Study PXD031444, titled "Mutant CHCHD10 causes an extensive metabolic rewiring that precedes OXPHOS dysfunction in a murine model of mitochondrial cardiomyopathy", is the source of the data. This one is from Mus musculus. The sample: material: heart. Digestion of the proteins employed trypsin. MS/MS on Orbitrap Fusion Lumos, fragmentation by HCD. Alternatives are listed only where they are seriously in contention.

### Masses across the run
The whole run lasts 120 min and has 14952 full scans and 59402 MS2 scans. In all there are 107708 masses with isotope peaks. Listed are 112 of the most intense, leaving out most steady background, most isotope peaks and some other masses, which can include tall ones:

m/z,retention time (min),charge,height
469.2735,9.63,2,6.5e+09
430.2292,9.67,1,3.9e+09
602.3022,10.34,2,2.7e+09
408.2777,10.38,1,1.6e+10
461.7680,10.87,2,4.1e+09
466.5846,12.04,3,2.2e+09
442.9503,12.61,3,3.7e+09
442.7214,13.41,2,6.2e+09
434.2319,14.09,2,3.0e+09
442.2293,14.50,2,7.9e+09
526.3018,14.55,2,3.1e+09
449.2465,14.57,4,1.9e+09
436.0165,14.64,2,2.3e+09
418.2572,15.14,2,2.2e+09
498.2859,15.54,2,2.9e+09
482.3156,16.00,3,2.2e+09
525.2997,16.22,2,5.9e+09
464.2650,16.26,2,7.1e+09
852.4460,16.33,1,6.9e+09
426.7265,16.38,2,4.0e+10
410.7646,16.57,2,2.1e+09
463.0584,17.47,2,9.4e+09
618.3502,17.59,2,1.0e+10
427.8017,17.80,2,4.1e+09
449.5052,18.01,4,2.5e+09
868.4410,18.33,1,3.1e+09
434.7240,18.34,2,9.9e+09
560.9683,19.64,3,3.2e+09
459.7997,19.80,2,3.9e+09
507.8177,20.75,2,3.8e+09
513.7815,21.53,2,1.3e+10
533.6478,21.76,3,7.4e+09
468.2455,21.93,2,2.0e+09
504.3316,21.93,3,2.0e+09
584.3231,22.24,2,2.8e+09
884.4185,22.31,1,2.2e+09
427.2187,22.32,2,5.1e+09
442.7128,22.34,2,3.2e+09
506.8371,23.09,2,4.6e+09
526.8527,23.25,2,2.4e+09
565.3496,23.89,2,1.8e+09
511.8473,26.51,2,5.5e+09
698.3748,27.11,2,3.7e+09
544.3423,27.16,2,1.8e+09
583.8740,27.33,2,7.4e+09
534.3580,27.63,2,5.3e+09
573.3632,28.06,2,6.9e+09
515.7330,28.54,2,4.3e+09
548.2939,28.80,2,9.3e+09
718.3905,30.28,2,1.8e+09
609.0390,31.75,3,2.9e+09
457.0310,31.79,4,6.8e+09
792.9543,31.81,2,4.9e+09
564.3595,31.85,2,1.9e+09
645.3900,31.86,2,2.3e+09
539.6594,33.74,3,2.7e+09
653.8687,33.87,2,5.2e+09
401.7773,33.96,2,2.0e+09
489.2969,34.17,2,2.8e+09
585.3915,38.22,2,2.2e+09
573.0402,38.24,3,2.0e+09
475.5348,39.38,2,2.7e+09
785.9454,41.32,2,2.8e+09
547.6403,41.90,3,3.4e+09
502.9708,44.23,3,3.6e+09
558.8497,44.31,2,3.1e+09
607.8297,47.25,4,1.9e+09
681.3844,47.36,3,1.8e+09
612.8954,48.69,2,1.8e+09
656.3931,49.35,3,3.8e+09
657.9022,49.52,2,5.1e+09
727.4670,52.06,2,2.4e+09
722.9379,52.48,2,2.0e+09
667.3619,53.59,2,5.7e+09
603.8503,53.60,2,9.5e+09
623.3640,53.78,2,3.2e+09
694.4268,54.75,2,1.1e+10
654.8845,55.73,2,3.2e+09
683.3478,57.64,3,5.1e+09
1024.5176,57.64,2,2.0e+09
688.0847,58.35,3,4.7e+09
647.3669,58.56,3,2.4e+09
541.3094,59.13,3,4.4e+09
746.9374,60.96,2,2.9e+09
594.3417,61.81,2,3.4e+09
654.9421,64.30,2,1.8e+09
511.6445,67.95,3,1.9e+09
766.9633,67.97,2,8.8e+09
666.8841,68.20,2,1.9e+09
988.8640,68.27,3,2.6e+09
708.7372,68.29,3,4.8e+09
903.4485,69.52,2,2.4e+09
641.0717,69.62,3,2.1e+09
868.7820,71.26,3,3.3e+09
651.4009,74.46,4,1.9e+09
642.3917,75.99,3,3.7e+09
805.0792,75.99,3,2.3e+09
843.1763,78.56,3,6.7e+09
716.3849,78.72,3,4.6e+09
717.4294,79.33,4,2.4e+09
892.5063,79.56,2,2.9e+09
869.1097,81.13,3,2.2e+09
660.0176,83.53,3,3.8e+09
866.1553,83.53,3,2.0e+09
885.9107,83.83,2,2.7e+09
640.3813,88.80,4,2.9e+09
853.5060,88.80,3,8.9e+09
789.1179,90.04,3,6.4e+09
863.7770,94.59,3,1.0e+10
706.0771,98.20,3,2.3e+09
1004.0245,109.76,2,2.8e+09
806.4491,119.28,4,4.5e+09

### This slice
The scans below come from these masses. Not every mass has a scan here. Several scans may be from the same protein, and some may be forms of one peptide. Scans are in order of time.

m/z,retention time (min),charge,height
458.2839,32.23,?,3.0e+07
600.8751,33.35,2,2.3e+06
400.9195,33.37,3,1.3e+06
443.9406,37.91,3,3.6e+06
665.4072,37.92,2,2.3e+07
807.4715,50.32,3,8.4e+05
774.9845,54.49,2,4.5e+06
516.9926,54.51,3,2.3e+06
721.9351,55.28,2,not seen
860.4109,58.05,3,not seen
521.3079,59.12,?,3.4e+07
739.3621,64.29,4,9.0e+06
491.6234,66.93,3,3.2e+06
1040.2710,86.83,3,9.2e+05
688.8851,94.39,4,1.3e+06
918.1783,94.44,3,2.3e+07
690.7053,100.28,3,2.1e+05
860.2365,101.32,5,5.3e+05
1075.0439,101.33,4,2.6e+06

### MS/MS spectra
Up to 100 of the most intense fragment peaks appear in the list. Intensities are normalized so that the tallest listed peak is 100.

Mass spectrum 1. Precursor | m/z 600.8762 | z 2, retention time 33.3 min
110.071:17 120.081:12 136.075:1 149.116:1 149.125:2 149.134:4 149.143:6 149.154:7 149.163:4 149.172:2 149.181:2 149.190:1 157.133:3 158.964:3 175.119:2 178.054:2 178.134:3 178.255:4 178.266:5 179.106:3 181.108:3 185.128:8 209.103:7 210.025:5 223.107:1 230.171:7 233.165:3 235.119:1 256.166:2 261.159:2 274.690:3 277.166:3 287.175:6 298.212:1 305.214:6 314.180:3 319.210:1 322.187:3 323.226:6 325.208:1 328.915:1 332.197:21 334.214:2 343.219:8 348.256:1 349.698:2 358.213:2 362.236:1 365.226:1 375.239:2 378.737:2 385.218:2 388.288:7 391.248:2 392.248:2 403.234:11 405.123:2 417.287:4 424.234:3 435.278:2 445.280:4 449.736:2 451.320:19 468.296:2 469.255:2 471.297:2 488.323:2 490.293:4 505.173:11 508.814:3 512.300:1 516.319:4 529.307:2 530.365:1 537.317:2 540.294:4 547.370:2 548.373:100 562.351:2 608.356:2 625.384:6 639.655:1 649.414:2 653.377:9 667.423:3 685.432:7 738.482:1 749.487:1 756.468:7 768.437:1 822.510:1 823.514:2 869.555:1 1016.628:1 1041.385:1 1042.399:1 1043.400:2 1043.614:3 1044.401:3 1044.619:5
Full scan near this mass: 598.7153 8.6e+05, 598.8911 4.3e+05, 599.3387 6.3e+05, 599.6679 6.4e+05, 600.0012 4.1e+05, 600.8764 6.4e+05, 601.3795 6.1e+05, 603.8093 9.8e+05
Best hit: LAFIAHPK(tmtpro) (confident, 99%)
Annotation: 110.07 -> H immonium | 120.08 -> F immonium | 157.13 -> a2 | 181.11 -> int AH-CO | 185.13 -> b2 | 209.10 -> int AH | 233.17 -> int FI-CO | 235.12 -> int HP | 261.16 -> int FI | 305.21 -> intact tag | 322.19 -> int IAH | 332.20 -> b3 | 378.74 -> y4^2+ | 403.23 -> int AFIA | 417.29 -> a4 | 435.28 -> y5^2+ | 445.28 -> b4 | 451.32 -> y1 | 469.26 -> int FIAH | 488.32 -> a5 | 508.81 -> y6^2+ | 516.32 -> b5 | 530.37 -> y2-H2O | 548.37 -> y2 | 625.38 -> a6 | 653.38 -> b6 | 667.42 -> y3-H2O | 685.43 -> y3 | 756.47 -> y4 | 869.56 -> y5 | 1016.63 -> y6

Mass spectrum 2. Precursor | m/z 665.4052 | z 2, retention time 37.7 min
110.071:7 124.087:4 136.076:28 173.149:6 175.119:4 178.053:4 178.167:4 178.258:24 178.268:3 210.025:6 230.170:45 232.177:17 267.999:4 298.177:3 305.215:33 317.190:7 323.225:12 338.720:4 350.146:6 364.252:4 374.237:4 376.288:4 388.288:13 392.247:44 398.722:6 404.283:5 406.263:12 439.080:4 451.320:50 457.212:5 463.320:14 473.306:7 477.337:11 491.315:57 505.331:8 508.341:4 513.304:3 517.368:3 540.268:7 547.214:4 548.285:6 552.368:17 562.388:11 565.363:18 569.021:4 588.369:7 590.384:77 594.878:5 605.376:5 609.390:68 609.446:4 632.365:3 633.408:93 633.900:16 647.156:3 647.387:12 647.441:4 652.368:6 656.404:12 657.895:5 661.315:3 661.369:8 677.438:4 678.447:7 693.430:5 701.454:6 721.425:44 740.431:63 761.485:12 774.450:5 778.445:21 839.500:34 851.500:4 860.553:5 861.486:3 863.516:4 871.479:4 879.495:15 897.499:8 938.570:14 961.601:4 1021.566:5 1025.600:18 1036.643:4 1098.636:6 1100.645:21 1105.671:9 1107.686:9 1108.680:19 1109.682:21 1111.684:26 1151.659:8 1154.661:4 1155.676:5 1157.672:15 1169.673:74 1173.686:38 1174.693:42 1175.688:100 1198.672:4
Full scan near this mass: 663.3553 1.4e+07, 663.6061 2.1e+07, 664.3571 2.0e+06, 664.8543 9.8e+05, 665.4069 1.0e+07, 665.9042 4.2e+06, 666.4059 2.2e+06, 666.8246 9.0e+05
Best hit: (tmtpro)-SVVMGTK(tmtpro) (confident, 99%)
Annotation: 305.22 -> intact tag | 364.25 -> a1 | 392.25 -> b1 | 451.32 -> y1 | 463.32 -> a2 | 473.31 -> b2-H2O | 491.32 -> b2 | 552.37 -> y2 | 562.39 -> a3 | 590.38 -> b3 | 609.39 -> y3 | 656.40 -> precursor-H2O^2+ | 693.43 -> a4 | 721.43 -> b4 | 740.43 -> y4 | 778.45 -> b5 | 839.50 -> y5 | 851.50 -> a6 | 861.49 -> b6-H2O | 879.50 -> b6 | 938.57 -> y6

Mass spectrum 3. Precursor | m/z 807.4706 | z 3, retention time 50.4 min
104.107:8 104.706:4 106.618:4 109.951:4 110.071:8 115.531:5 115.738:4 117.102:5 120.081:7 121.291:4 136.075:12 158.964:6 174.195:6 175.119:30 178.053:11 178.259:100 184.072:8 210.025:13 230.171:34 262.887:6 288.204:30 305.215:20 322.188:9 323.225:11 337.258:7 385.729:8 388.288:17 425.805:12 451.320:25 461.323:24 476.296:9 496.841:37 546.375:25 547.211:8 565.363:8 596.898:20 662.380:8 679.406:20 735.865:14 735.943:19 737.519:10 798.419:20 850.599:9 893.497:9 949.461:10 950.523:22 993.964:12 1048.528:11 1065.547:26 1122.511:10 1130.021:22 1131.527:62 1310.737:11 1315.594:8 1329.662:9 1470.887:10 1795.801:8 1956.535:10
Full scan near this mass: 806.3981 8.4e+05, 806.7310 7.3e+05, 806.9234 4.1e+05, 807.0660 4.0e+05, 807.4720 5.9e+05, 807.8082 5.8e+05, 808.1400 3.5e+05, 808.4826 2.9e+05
Best hit: (tmtpro)-K(tmtpro)LAAVTYN(deam)GVDNNK(tmtpro) (confident, 99%)
Annotation: 136.08 -> Y immonium | 305.22 -> intact tag | 425.81 -> b2^2+ | 451.32 -> y1 | 461.32 -> b3^2+ | 496.84 -> b4^2+ | 546.38 -> b5^2+ | 565.36 -> y2 | 596.90 -> b6^2+ | 662.38 -> y3-NH3 | 679.41 -> y3 | 735.94 -> b8^2+ | 737.52 -> b1 | 850.60 -> b2 | 893.50 -> y5 | 950.52 -> y6 | 1048.53 -> y7-NH3 | 1065.55 -> y7 | 1329.66 -> y9 | 1470.89 -> b8

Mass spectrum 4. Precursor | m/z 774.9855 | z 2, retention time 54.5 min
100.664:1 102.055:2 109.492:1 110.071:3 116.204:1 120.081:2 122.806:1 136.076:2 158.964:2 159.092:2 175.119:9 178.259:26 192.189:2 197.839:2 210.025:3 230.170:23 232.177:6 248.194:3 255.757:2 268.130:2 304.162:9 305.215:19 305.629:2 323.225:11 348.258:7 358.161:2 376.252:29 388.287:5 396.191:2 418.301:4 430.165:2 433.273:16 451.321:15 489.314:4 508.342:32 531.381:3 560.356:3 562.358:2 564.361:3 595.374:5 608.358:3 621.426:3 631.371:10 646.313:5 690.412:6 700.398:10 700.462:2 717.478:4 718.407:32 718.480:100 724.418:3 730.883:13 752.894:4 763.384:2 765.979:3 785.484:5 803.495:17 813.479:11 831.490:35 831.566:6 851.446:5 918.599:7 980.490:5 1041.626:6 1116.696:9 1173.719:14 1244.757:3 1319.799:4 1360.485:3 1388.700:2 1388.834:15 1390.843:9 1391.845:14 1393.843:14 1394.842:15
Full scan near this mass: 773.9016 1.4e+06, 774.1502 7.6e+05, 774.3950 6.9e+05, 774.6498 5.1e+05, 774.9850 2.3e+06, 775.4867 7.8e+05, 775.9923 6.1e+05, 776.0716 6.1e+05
Best hit: (tmtpro)-AGPTSLPLGK(tmtpro) (confident, 99%)
Annotation: 305.22 -> intact tag | 348.26 -> a1 | 376.25 -> b1 | 433.27 -> b2 | 451.32 -> y1 | 508.34 -> y2 | 621.43 -> y3 | 631.37 -> b4 | 690.41 -> a5 | 700.40 -> b5-H2O | 718.41 -> b5 | 718.48 -> y4 | 765.98 -> precursor-H2O^2+ | 803.50 -> a6 | 813.48 -> b6-H2O | 831.49 -> b6 | 831.57 -> y5 | 918.60 -> y6 | 1041.63 -> b8 | 1116.70 -> y8 | 1173.72 -> y9

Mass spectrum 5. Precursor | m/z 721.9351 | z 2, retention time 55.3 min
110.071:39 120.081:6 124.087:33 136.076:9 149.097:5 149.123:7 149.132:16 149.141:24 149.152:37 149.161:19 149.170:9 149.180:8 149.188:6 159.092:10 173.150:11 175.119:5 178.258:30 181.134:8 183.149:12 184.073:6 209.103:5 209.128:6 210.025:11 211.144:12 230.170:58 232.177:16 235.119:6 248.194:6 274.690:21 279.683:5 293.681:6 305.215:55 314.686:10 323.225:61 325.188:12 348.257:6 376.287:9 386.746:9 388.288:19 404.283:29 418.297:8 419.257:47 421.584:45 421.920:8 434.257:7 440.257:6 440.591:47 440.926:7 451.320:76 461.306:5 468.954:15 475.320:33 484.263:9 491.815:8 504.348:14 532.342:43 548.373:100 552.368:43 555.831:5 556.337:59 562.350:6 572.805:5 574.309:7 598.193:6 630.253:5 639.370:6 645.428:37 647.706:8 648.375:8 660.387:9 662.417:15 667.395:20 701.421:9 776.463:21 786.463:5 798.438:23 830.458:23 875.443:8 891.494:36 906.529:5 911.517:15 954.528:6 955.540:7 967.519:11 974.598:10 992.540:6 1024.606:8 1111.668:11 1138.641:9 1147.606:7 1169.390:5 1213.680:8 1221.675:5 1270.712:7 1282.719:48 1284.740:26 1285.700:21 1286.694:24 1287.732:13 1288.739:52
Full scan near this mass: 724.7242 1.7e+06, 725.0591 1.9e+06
Best hit: (tmtpro)-NILMDTK(tmtpro) (confident, 99%)
Annotation: 305.22 -> intact tag | 419.26 -> b1 | 451.32 -> y1 | 504.35 -> a2 | 532.34 -> b2 | 552.37 -> y2 | 645.43 -> b3 | 667.40 -> y3 | 776.46 -> b4 | 798.44 -> y4 | 891.49 -> b5 | 911.52 -> y5 | 992.54 -> b6 | 1024.61 -> y6

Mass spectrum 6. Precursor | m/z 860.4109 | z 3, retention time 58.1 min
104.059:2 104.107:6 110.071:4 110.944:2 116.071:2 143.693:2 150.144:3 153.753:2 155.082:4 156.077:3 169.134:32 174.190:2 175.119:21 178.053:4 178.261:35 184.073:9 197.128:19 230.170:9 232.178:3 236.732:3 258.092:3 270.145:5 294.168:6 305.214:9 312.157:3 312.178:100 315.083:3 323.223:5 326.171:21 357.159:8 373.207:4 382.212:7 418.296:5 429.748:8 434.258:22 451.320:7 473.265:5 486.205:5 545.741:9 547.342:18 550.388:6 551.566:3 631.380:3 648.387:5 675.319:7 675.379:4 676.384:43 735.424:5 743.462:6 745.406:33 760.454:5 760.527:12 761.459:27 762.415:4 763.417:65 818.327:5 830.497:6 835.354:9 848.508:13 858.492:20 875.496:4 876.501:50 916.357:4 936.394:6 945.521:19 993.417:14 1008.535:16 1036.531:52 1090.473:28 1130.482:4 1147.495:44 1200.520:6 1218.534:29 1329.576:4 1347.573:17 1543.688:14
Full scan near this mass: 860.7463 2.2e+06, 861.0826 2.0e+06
Best hit: (tmtpro)-ELESLC(cam)PVEAGPGTC(cam)TFDHR (confident, 99%)
Annotation: 110.07 -> H immonium | 155.08 -> int GP | 169.13 -> int PV-CO | 175.12 -> y1 | 197.13 -> int PV | 258.09 -> int C(cam)P | 294.17 -> y2-H2O | 305.21 -> intact tag | 312.18 -> y2 | 326.17 -> int PVE | 357.16 -> int C(cam)PV | 434.26 -> b1 | 486.21 -> int C(cam)PVE | 545.74 -> y9^2+ | 547.34 -> b2 | 648.39 -> a3 | 675.32 -> y5 | 676.38 -> b3 | 735.42 -> a4 | 745.41 -> b4-H2O | 763.42 -> b4 | 818.33 -> y6-NH3 | 835.35 -> y6 | 848.51 -> a5 | 858.49 -> b5-H2O | 876.50 -> b5 | 936.39 -> y7 | 993.42 -> y8 | 1008.54 -> a6 | 1036.53 -> b6 | 1090.47 -> y9 | 1147.50 -> y10 | 1200.52 -> y11-H2O | 1218.53 -> y11 | 1329.58 -> y12-H2O | 1347.57 -> y12 | 1543.69 -> y14

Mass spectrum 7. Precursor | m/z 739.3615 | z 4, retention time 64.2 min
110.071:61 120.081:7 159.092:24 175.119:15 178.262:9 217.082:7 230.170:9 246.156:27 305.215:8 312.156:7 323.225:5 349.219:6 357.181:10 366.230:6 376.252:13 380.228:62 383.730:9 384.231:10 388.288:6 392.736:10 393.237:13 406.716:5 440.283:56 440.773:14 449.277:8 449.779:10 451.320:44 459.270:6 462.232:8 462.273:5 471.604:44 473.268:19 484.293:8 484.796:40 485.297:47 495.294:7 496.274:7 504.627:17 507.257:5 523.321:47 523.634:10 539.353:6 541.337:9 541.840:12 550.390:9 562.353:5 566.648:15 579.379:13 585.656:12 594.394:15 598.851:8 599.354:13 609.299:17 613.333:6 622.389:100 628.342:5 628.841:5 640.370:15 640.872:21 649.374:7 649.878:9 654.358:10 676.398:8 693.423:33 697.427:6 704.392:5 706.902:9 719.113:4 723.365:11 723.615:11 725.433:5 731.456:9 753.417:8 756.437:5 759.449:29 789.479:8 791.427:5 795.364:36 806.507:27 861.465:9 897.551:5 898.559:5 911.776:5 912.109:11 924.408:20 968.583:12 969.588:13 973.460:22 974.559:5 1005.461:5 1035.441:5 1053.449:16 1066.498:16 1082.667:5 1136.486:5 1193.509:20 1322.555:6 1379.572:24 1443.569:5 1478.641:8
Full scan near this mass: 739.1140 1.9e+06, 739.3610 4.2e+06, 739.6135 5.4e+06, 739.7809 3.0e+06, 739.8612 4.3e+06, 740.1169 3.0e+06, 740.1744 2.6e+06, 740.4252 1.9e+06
Best hit: no peptide assigned

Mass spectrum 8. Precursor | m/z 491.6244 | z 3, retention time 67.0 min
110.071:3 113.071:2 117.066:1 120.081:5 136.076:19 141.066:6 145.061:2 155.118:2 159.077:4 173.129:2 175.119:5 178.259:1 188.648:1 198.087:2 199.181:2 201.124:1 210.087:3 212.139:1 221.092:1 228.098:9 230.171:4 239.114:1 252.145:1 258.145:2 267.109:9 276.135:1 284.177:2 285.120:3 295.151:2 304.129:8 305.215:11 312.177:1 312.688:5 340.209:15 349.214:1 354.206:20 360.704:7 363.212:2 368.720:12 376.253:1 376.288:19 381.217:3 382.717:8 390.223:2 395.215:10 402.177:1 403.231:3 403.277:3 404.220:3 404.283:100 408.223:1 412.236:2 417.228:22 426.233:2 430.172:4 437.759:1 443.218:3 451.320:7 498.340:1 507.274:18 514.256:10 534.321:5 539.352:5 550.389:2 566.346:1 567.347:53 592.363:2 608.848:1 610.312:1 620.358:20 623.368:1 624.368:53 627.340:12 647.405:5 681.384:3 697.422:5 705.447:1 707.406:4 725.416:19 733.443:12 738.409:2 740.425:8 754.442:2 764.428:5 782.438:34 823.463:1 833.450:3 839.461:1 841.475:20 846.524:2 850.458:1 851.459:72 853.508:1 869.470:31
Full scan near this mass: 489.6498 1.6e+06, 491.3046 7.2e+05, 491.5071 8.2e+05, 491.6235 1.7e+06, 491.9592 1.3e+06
Best hit: (tmtpro)-SDIIILAMHR (fairly confident, 90%)
Annotation: 110.07 -> H immonium | 175.12 -> y1 | 295.15 -> y2-NH3 | 305.22 -> intact tag | 312.18 -> y2 | 443.22 -> y3 | 507.27 -> b2 | 514.26 -> y4 | 592.36 -> a3 | 610.31 -> y5-NH3 | 620.36 -> b3 | 627.34 -> y5 | 705.45 -> a4 | 733.44 -> b4 | 740.43 -> y6 | 846.52 -> b5 | 853.51 -> y7

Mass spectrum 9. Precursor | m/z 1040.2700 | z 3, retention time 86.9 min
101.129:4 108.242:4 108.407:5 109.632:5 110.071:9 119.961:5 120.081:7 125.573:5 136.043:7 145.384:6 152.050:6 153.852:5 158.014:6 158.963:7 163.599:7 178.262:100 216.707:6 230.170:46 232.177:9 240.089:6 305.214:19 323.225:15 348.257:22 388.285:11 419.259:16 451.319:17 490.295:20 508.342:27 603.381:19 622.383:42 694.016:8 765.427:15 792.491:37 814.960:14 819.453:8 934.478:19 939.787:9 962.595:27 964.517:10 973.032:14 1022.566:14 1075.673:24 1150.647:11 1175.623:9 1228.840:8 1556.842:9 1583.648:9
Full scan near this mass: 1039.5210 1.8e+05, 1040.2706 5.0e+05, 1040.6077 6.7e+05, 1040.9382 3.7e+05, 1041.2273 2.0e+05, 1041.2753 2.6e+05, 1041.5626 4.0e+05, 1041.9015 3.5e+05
Best hit: (tmtpro)-NAITDDYK(tmtpro)VTSQVLGLGINGK(tmtpro) (confident, 99%)
Annotation: 305.21 -> intact tag | 419.26 -> b1 | 451.32 -> y1 | 490.30 -> b2 | 508.34 -> y2 | 603.38 -> b3 | 622.38 -> y3 | 765.43 -> b8^2+ | 792.49 -> y5 | 814.96 -> b9^2+ | 819.45 -> b5 | 934.48 -> b6 | 962.60 -> y7 | 964.52 -> b12-NH3^2+ | 973.03 -> b12^2+ | 1022.57 -> b13^2+ | 1075.67 -> y8

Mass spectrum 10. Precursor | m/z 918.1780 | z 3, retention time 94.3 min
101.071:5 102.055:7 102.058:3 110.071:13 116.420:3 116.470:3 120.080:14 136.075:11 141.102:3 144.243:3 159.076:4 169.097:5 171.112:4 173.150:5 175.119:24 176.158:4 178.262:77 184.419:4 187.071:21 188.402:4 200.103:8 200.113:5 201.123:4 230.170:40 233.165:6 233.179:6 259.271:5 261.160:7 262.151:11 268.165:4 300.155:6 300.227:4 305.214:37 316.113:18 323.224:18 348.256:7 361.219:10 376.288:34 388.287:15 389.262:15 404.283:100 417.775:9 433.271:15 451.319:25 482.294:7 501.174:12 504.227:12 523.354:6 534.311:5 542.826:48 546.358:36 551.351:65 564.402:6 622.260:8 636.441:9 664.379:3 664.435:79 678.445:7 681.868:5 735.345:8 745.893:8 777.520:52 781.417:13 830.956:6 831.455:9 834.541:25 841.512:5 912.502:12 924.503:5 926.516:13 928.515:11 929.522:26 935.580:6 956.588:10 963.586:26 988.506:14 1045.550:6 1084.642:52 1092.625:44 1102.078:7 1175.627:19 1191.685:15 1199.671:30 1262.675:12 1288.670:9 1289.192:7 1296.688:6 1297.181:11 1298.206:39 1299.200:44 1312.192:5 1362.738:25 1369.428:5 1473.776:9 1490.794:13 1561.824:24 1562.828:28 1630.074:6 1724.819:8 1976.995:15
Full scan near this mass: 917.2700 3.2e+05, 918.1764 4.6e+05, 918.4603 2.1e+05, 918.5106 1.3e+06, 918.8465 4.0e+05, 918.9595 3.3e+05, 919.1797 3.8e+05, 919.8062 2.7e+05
Best hit: (tmtpro)-VFLLGEEVAQYDGAYK(tmtpro)VSR (confident, 99%)
Annotation: 101.07 -> Q immonium | 102.06 -> E immonium | 120.08 -> F immonium | 136.08 -> Y immonium | 159.08 -> int GE-CO | 171.11 -> int LG | 175.12 -> y1 | 187.07 -> int GE | 200.10 -> int AQ | 233.17 -> int FL-CO | 261.16 -> int FL | 262.15 -> y2 | 300.16 -> int LGE | 305.21 -> intact tag | 316.11 -> int GEE | 361.22 -> y3 | 376.29 -> a1 | 404.28 -> b1 | 523.35 -> a2 | 534.31 -> y7-NH3^2+ | 542.83 -> y7^2+ | 551.35 -> b2 | 636.44 -> a3 | 664.44 -> b3 | 681.87 -> y9^2+ | 745.89 -> y10^2+ | 777.52 -> b4 | 781.42 -> y11^2+ | 830.96 -> y12^2+ | 831.46 -> y12^2+ M+1 | 834.54 -> b5 | 912.50 -> precursor-NH3^3+ | 956.59 -> y5 | 963.59 -> b6 | 988.51 -> y15^2+ | 1084.64 -> y7 | 1092.63 -> b7 | 1191.69 -> b8 | 1199.67 -> y8 | 1362.74 -> y9 | 1473.78 -> y10-NH3 | 1490.79 -> y10 | 1561.82 -> y11 | 1562.83 -> y11 M+1

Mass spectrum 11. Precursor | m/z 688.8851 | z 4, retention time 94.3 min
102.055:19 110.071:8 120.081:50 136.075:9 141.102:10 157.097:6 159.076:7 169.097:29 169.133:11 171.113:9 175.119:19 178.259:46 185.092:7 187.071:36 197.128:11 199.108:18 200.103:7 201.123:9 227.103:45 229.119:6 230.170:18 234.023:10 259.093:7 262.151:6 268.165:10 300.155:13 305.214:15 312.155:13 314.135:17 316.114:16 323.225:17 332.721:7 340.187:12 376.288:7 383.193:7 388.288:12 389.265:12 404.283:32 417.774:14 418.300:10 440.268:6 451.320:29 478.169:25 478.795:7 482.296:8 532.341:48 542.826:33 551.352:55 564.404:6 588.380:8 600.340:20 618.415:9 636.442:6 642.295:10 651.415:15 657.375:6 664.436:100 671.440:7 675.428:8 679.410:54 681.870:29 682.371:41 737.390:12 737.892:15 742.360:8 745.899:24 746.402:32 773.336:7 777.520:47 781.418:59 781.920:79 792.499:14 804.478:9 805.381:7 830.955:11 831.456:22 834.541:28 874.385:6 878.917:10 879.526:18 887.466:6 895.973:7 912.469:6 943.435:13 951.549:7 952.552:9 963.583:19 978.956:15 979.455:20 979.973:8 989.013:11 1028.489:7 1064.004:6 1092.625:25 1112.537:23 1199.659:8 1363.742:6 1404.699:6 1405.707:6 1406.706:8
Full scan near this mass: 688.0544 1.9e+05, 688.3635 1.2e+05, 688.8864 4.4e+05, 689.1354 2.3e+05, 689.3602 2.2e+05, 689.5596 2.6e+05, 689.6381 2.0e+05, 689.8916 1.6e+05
The same neutral mass as scan 10, at another charge and at about the same time. Shared peaks include scan 10's b7, y1, y2, y7^2+, y9^2+, y10^2+, y11^2+ and y12^2+.
Best hit: (tmtpro)-VFLLGEEVAQYDGAYK(tmtpro)VSR (confident, 99%)
Annotation: 102.06 -> E immonium | 120.08 -> F immonium | 136.08 -> Y immonium | 175.12 -> y1 | 262.15 -> y2 | 300.16 -> int LGE | 305.21 -> intact tag | 316.11 -> int GEE | 376.29 -> a1 | 404.28 -> b1 | 478.80 -> y5^2+ | 542.83 -> y7^2+ | 551.35 -> b2 | 600.34 -> y8^2+ | 636.44 -> a3 | 664.44 -> b3 | 681.87 -> y9^2+ | 682.37 -> y9^2+ M+1 | 737.39 -> y10-NH3^2+ | 737.89 -> y10-NH3^2+ M+1 | 745.90 -> y10^2+ | 746.40 -> y10^2+ M+1 | 777.52 -> b4 | 781.42 -> y11^2+ | 781.92 -> y11^2+ M+1 | 830.96 -> y12^2+ | 831.46 -> y12^2+ M+1 | 834.54 -> b5 | 963.58 -> b6 | 1092.63 -> b7

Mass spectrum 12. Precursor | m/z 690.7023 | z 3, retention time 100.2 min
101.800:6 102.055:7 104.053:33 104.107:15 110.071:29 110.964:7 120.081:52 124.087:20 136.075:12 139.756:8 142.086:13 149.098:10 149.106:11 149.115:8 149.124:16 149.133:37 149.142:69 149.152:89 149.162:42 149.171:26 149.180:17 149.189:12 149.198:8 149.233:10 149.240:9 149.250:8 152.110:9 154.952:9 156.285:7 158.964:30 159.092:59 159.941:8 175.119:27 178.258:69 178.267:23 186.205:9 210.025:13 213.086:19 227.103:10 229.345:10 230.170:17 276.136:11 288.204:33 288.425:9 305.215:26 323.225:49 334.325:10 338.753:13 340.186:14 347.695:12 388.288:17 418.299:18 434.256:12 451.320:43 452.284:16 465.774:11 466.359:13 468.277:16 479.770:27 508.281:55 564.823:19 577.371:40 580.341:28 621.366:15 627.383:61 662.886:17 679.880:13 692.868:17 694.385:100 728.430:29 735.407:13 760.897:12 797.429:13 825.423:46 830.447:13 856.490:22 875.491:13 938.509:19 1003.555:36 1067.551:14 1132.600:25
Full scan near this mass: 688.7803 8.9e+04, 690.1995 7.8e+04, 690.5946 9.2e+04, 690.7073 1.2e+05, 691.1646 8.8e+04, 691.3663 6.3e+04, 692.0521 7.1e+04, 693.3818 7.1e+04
Best hit: (tmtpro)-FQNMLEFQTPELLR (fairly confident, 90%)
Annotation: 102.06 -> E immonium | 104.05 -> M immonium | 120.08 -> F immonium | 175.12 -> y1 | 288.20 -> y2 | 305.22 -> intact tag | 340.19 -> int PEL | 452.28 -> b1 | 580.34 -> b2 | 627.38 -> y5 | 694.39 -> b3 | 728.43 -> y6 | 797.43 -> a4 | 825.42 -> b4 | 856.49 -> y7 | 938.51 -> b5 | 1003.56 -> y8 | 1067.55 -> b6 | 1132.60 -> y9

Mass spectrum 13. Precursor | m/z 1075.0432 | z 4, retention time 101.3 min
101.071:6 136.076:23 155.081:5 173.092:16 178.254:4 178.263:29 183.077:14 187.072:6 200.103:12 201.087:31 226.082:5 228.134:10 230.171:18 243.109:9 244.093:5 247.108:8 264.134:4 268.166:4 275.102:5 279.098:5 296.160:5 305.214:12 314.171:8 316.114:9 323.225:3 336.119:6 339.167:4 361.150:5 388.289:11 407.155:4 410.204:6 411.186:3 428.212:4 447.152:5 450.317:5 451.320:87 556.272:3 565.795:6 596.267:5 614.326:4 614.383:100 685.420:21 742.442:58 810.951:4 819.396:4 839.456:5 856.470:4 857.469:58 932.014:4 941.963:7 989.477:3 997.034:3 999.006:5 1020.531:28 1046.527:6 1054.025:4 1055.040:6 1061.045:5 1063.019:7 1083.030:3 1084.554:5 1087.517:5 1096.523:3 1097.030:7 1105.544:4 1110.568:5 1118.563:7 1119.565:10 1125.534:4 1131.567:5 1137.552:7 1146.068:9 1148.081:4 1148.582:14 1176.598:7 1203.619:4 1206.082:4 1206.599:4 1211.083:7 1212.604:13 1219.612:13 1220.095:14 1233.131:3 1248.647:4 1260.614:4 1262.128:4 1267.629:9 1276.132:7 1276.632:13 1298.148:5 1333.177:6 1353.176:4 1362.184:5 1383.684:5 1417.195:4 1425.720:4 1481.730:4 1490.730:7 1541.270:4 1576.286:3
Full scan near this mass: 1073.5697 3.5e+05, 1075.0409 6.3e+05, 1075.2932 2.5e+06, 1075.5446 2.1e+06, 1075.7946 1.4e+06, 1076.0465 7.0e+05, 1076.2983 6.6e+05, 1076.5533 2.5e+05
Best hit: EAINQGMDEELERDEK(tmtpro)VFLLGEEVAQYDGAYK(tmtpro) (confident, 99%)
Annotation: 101.07 -> Q immonium | 136.08 -> Y immonium | 173.09 -> a2 | 183.08 -> b2-H2O | 187.07 -> int GE | 200.10 -> int AQ | 201.09 -> b2 | 228.13 -> int IN | 243.11 -> int NQ | 244.09 -> int DGA | 279.10 -> int YD | 296.16 -> b3-H2O | 305.21 -> intact tag | 314.17 -> b3 | 316.11 -> int GEE | 336.12 -> int YDG | 407.16 -> int QYD | 410.20 -> b4-H2O | 411.19 -> b4-NH3 | 428.21 -> b4 | 451.32 -> y1 | 556.27 -> b5 | 565.80 -> y7-H2O^2+ | 596.27 -> b6-NH3 | 614.38 -> y2 | 685.42 -> y3 | 742.44 -> y4 | 839.46 -> y5-H2O | 857.47 -> y5 | 1020.53 -> y6 | 1087.52 -> b16-H2O^2+ | 1096.52 -> b16^2+ | 1097.03 -> b16^2+ M+1 | 1131.57 -> y7-NH3 | 1137.55 -> b17-NH3^2+ | 1146.07 -> b17^2+ | 1148.58 -> y7 | 1211.08 -> b18-NH3^2+ | 1267.63 -> b19-NH3^2+ | 1276.13 -> b19^2+ | 1276.63 -> b19^2+ M+1 | 1417.20 -> b22-NH3^2+ | 1425.72 -> b22^2+ | 1481.73 -> b23-NH3^2+

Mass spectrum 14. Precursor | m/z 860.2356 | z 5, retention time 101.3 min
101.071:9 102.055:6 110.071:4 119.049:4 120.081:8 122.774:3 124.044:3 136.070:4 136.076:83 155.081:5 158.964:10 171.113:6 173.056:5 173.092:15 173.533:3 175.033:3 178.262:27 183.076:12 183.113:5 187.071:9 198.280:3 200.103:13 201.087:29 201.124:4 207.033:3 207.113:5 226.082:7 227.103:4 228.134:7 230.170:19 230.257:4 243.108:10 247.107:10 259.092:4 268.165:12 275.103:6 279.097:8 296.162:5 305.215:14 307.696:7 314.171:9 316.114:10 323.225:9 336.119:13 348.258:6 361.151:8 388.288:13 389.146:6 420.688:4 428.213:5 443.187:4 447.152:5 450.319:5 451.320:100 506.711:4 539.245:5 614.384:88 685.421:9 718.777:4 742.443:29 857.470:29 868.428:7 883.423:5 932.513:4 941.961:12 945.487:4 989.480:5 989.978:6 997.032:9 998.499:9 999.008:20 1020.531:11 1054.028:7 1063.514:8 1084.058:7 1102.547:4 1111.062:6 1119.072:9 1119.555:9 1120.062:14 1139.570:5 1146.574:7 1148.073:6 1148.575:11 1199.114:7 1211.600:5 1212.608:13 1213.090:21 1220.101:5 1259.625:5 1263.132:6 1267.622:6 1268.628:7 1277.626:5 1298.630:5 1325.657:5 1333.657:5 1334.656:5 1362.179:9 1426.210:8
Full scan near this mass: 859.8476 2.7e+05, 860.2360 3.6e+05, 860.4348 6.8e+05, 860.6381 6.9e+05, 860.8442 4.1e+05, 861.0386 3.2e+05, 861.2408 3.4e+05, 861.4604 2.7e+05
Same neutral mass as scan 13, in a different charge state and at about the same time. Recurring here: that scan's b3, b4, y1, y2, y3, y4, y5 and y6.
Best hit: EAINQGMDEELERDEK(tmtpro)VFLLGEEVAQYDGAYK(tmtpro) (fairly confident, 90%)
Annotation: 101.07 -> Q immonium | 102.06 -> a1 | 120.08 -> F immonium | 136.08 -> Y immonium | 171.11 -> int LG | 173.06 -> int DG | 173.09 -> a2 | 183.08 -> b2-H2O | 187.07 -> int GE | 200.10 -> int AQ | 201.09 -> b2 | 228.13 -> int IN | 243.11 -> int NQ | 259.09 -> int EE | 279.10 -> int YD | 296.16 -> b3-H2O | 305.22 -> intact tag | 307.70 -> y2^2+ | 314.17 -> b3 | 316.11 -> int GEE | 336.12 -> int YDG | 428.21 -> b4 | 451.32 -> y1 | 539.25 -> b5-NH3 | 614.38 -> y2 | 685.42 -> y3 | 742.44 -> y4 | 857.47 -> y5 | 1020.53 -> y6 | 1267.62 -> b19-NH3^2+

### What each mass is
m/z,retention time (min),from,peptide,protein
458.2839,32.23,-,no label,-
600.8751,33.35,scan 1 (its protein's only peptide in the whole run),LAFIAHPK(tmtpro),Rpl29 (rests on one peptide)
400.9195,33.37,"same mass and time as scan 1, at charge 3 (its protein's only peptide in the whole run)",LAFIAHPK(tmtpro),Rpl29 (rests on one peptide)
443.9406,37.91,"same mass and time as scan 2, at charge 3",(tmtpro)-SVVMGTK(tmtpro),Plin4
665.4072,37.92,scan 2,(tmtpro)-SVVMGTK(tmtpro),Plin4
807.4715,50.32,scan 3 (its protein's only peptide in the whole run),(tmtpro)-K(tmtpro)LAAVTYN(deam)GVDNNK(tmtpro),Septin7 (rests on one peptide)
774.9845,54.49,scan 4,(tmtpro)-AGPTSLPLGK(tmtpro),Bcas1
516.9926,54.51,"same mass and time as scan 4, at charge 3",(tmtpro)-AGPTSLPLGK(tmtpro),Bcas1
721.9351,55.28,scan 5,(tmtpro)-NILMDTK(tmtpro),Plin4
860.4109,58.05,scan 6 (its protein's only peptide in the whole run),(tmtpro)-ELESLC(cam)PVEAGPGTC(cam)TFDHR,Pde12 (rests on one peptide)
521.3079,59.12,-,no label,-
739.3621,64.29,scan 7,no label,-
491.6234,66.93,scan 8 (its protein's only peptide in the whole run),(tmtpro)-SDIIILAMHR,Steap4 (rests on one peptide)
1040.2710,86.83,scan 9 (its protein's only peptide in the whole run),(tmtpro)-NAITDDYK(tmtpro)VTSQVLGLGINGK(tmtpro),Mapkapk2 (rests on one peptide)
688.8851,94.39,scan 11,(tmtpro)-VFLLGEEVAQYDGAYK(tmtpro)VSR,Pdhb
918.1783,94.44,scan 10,(tmtpro)-VFLLGEEVAQYDGAYK(tmtpro)VSR,Pdhb
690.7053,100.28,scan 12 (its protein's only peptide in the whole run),(tmtpro)-FQNMLEFQTPELLR,Ythdc2 (rests on one peptide)
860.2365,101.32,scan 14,EAINQGMDEELERDEK(tmtpro)VFLLGEEVAQYDGAYK(tmtpro),Pdhb
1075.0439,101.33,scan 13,EAINQGMDEELERDEK(tmtpro)VFLLGEEVAQYDGAYK(tmtpro),Pdhb

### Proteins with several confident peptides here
- Scans 2 and 5: 2 peptides of Perilipin-4 (Plin4, O88492). These scans cover residues 191-197 and 983-989 of its 1403 residues.
- Scans 10, 11, 13 and 14: 2 peptides of Pyruvate dehydrogenase E1 component subunit beta, mitochondrial (Pdhb, Q9D051). These scans cover residues 37-71 of its 359 residues.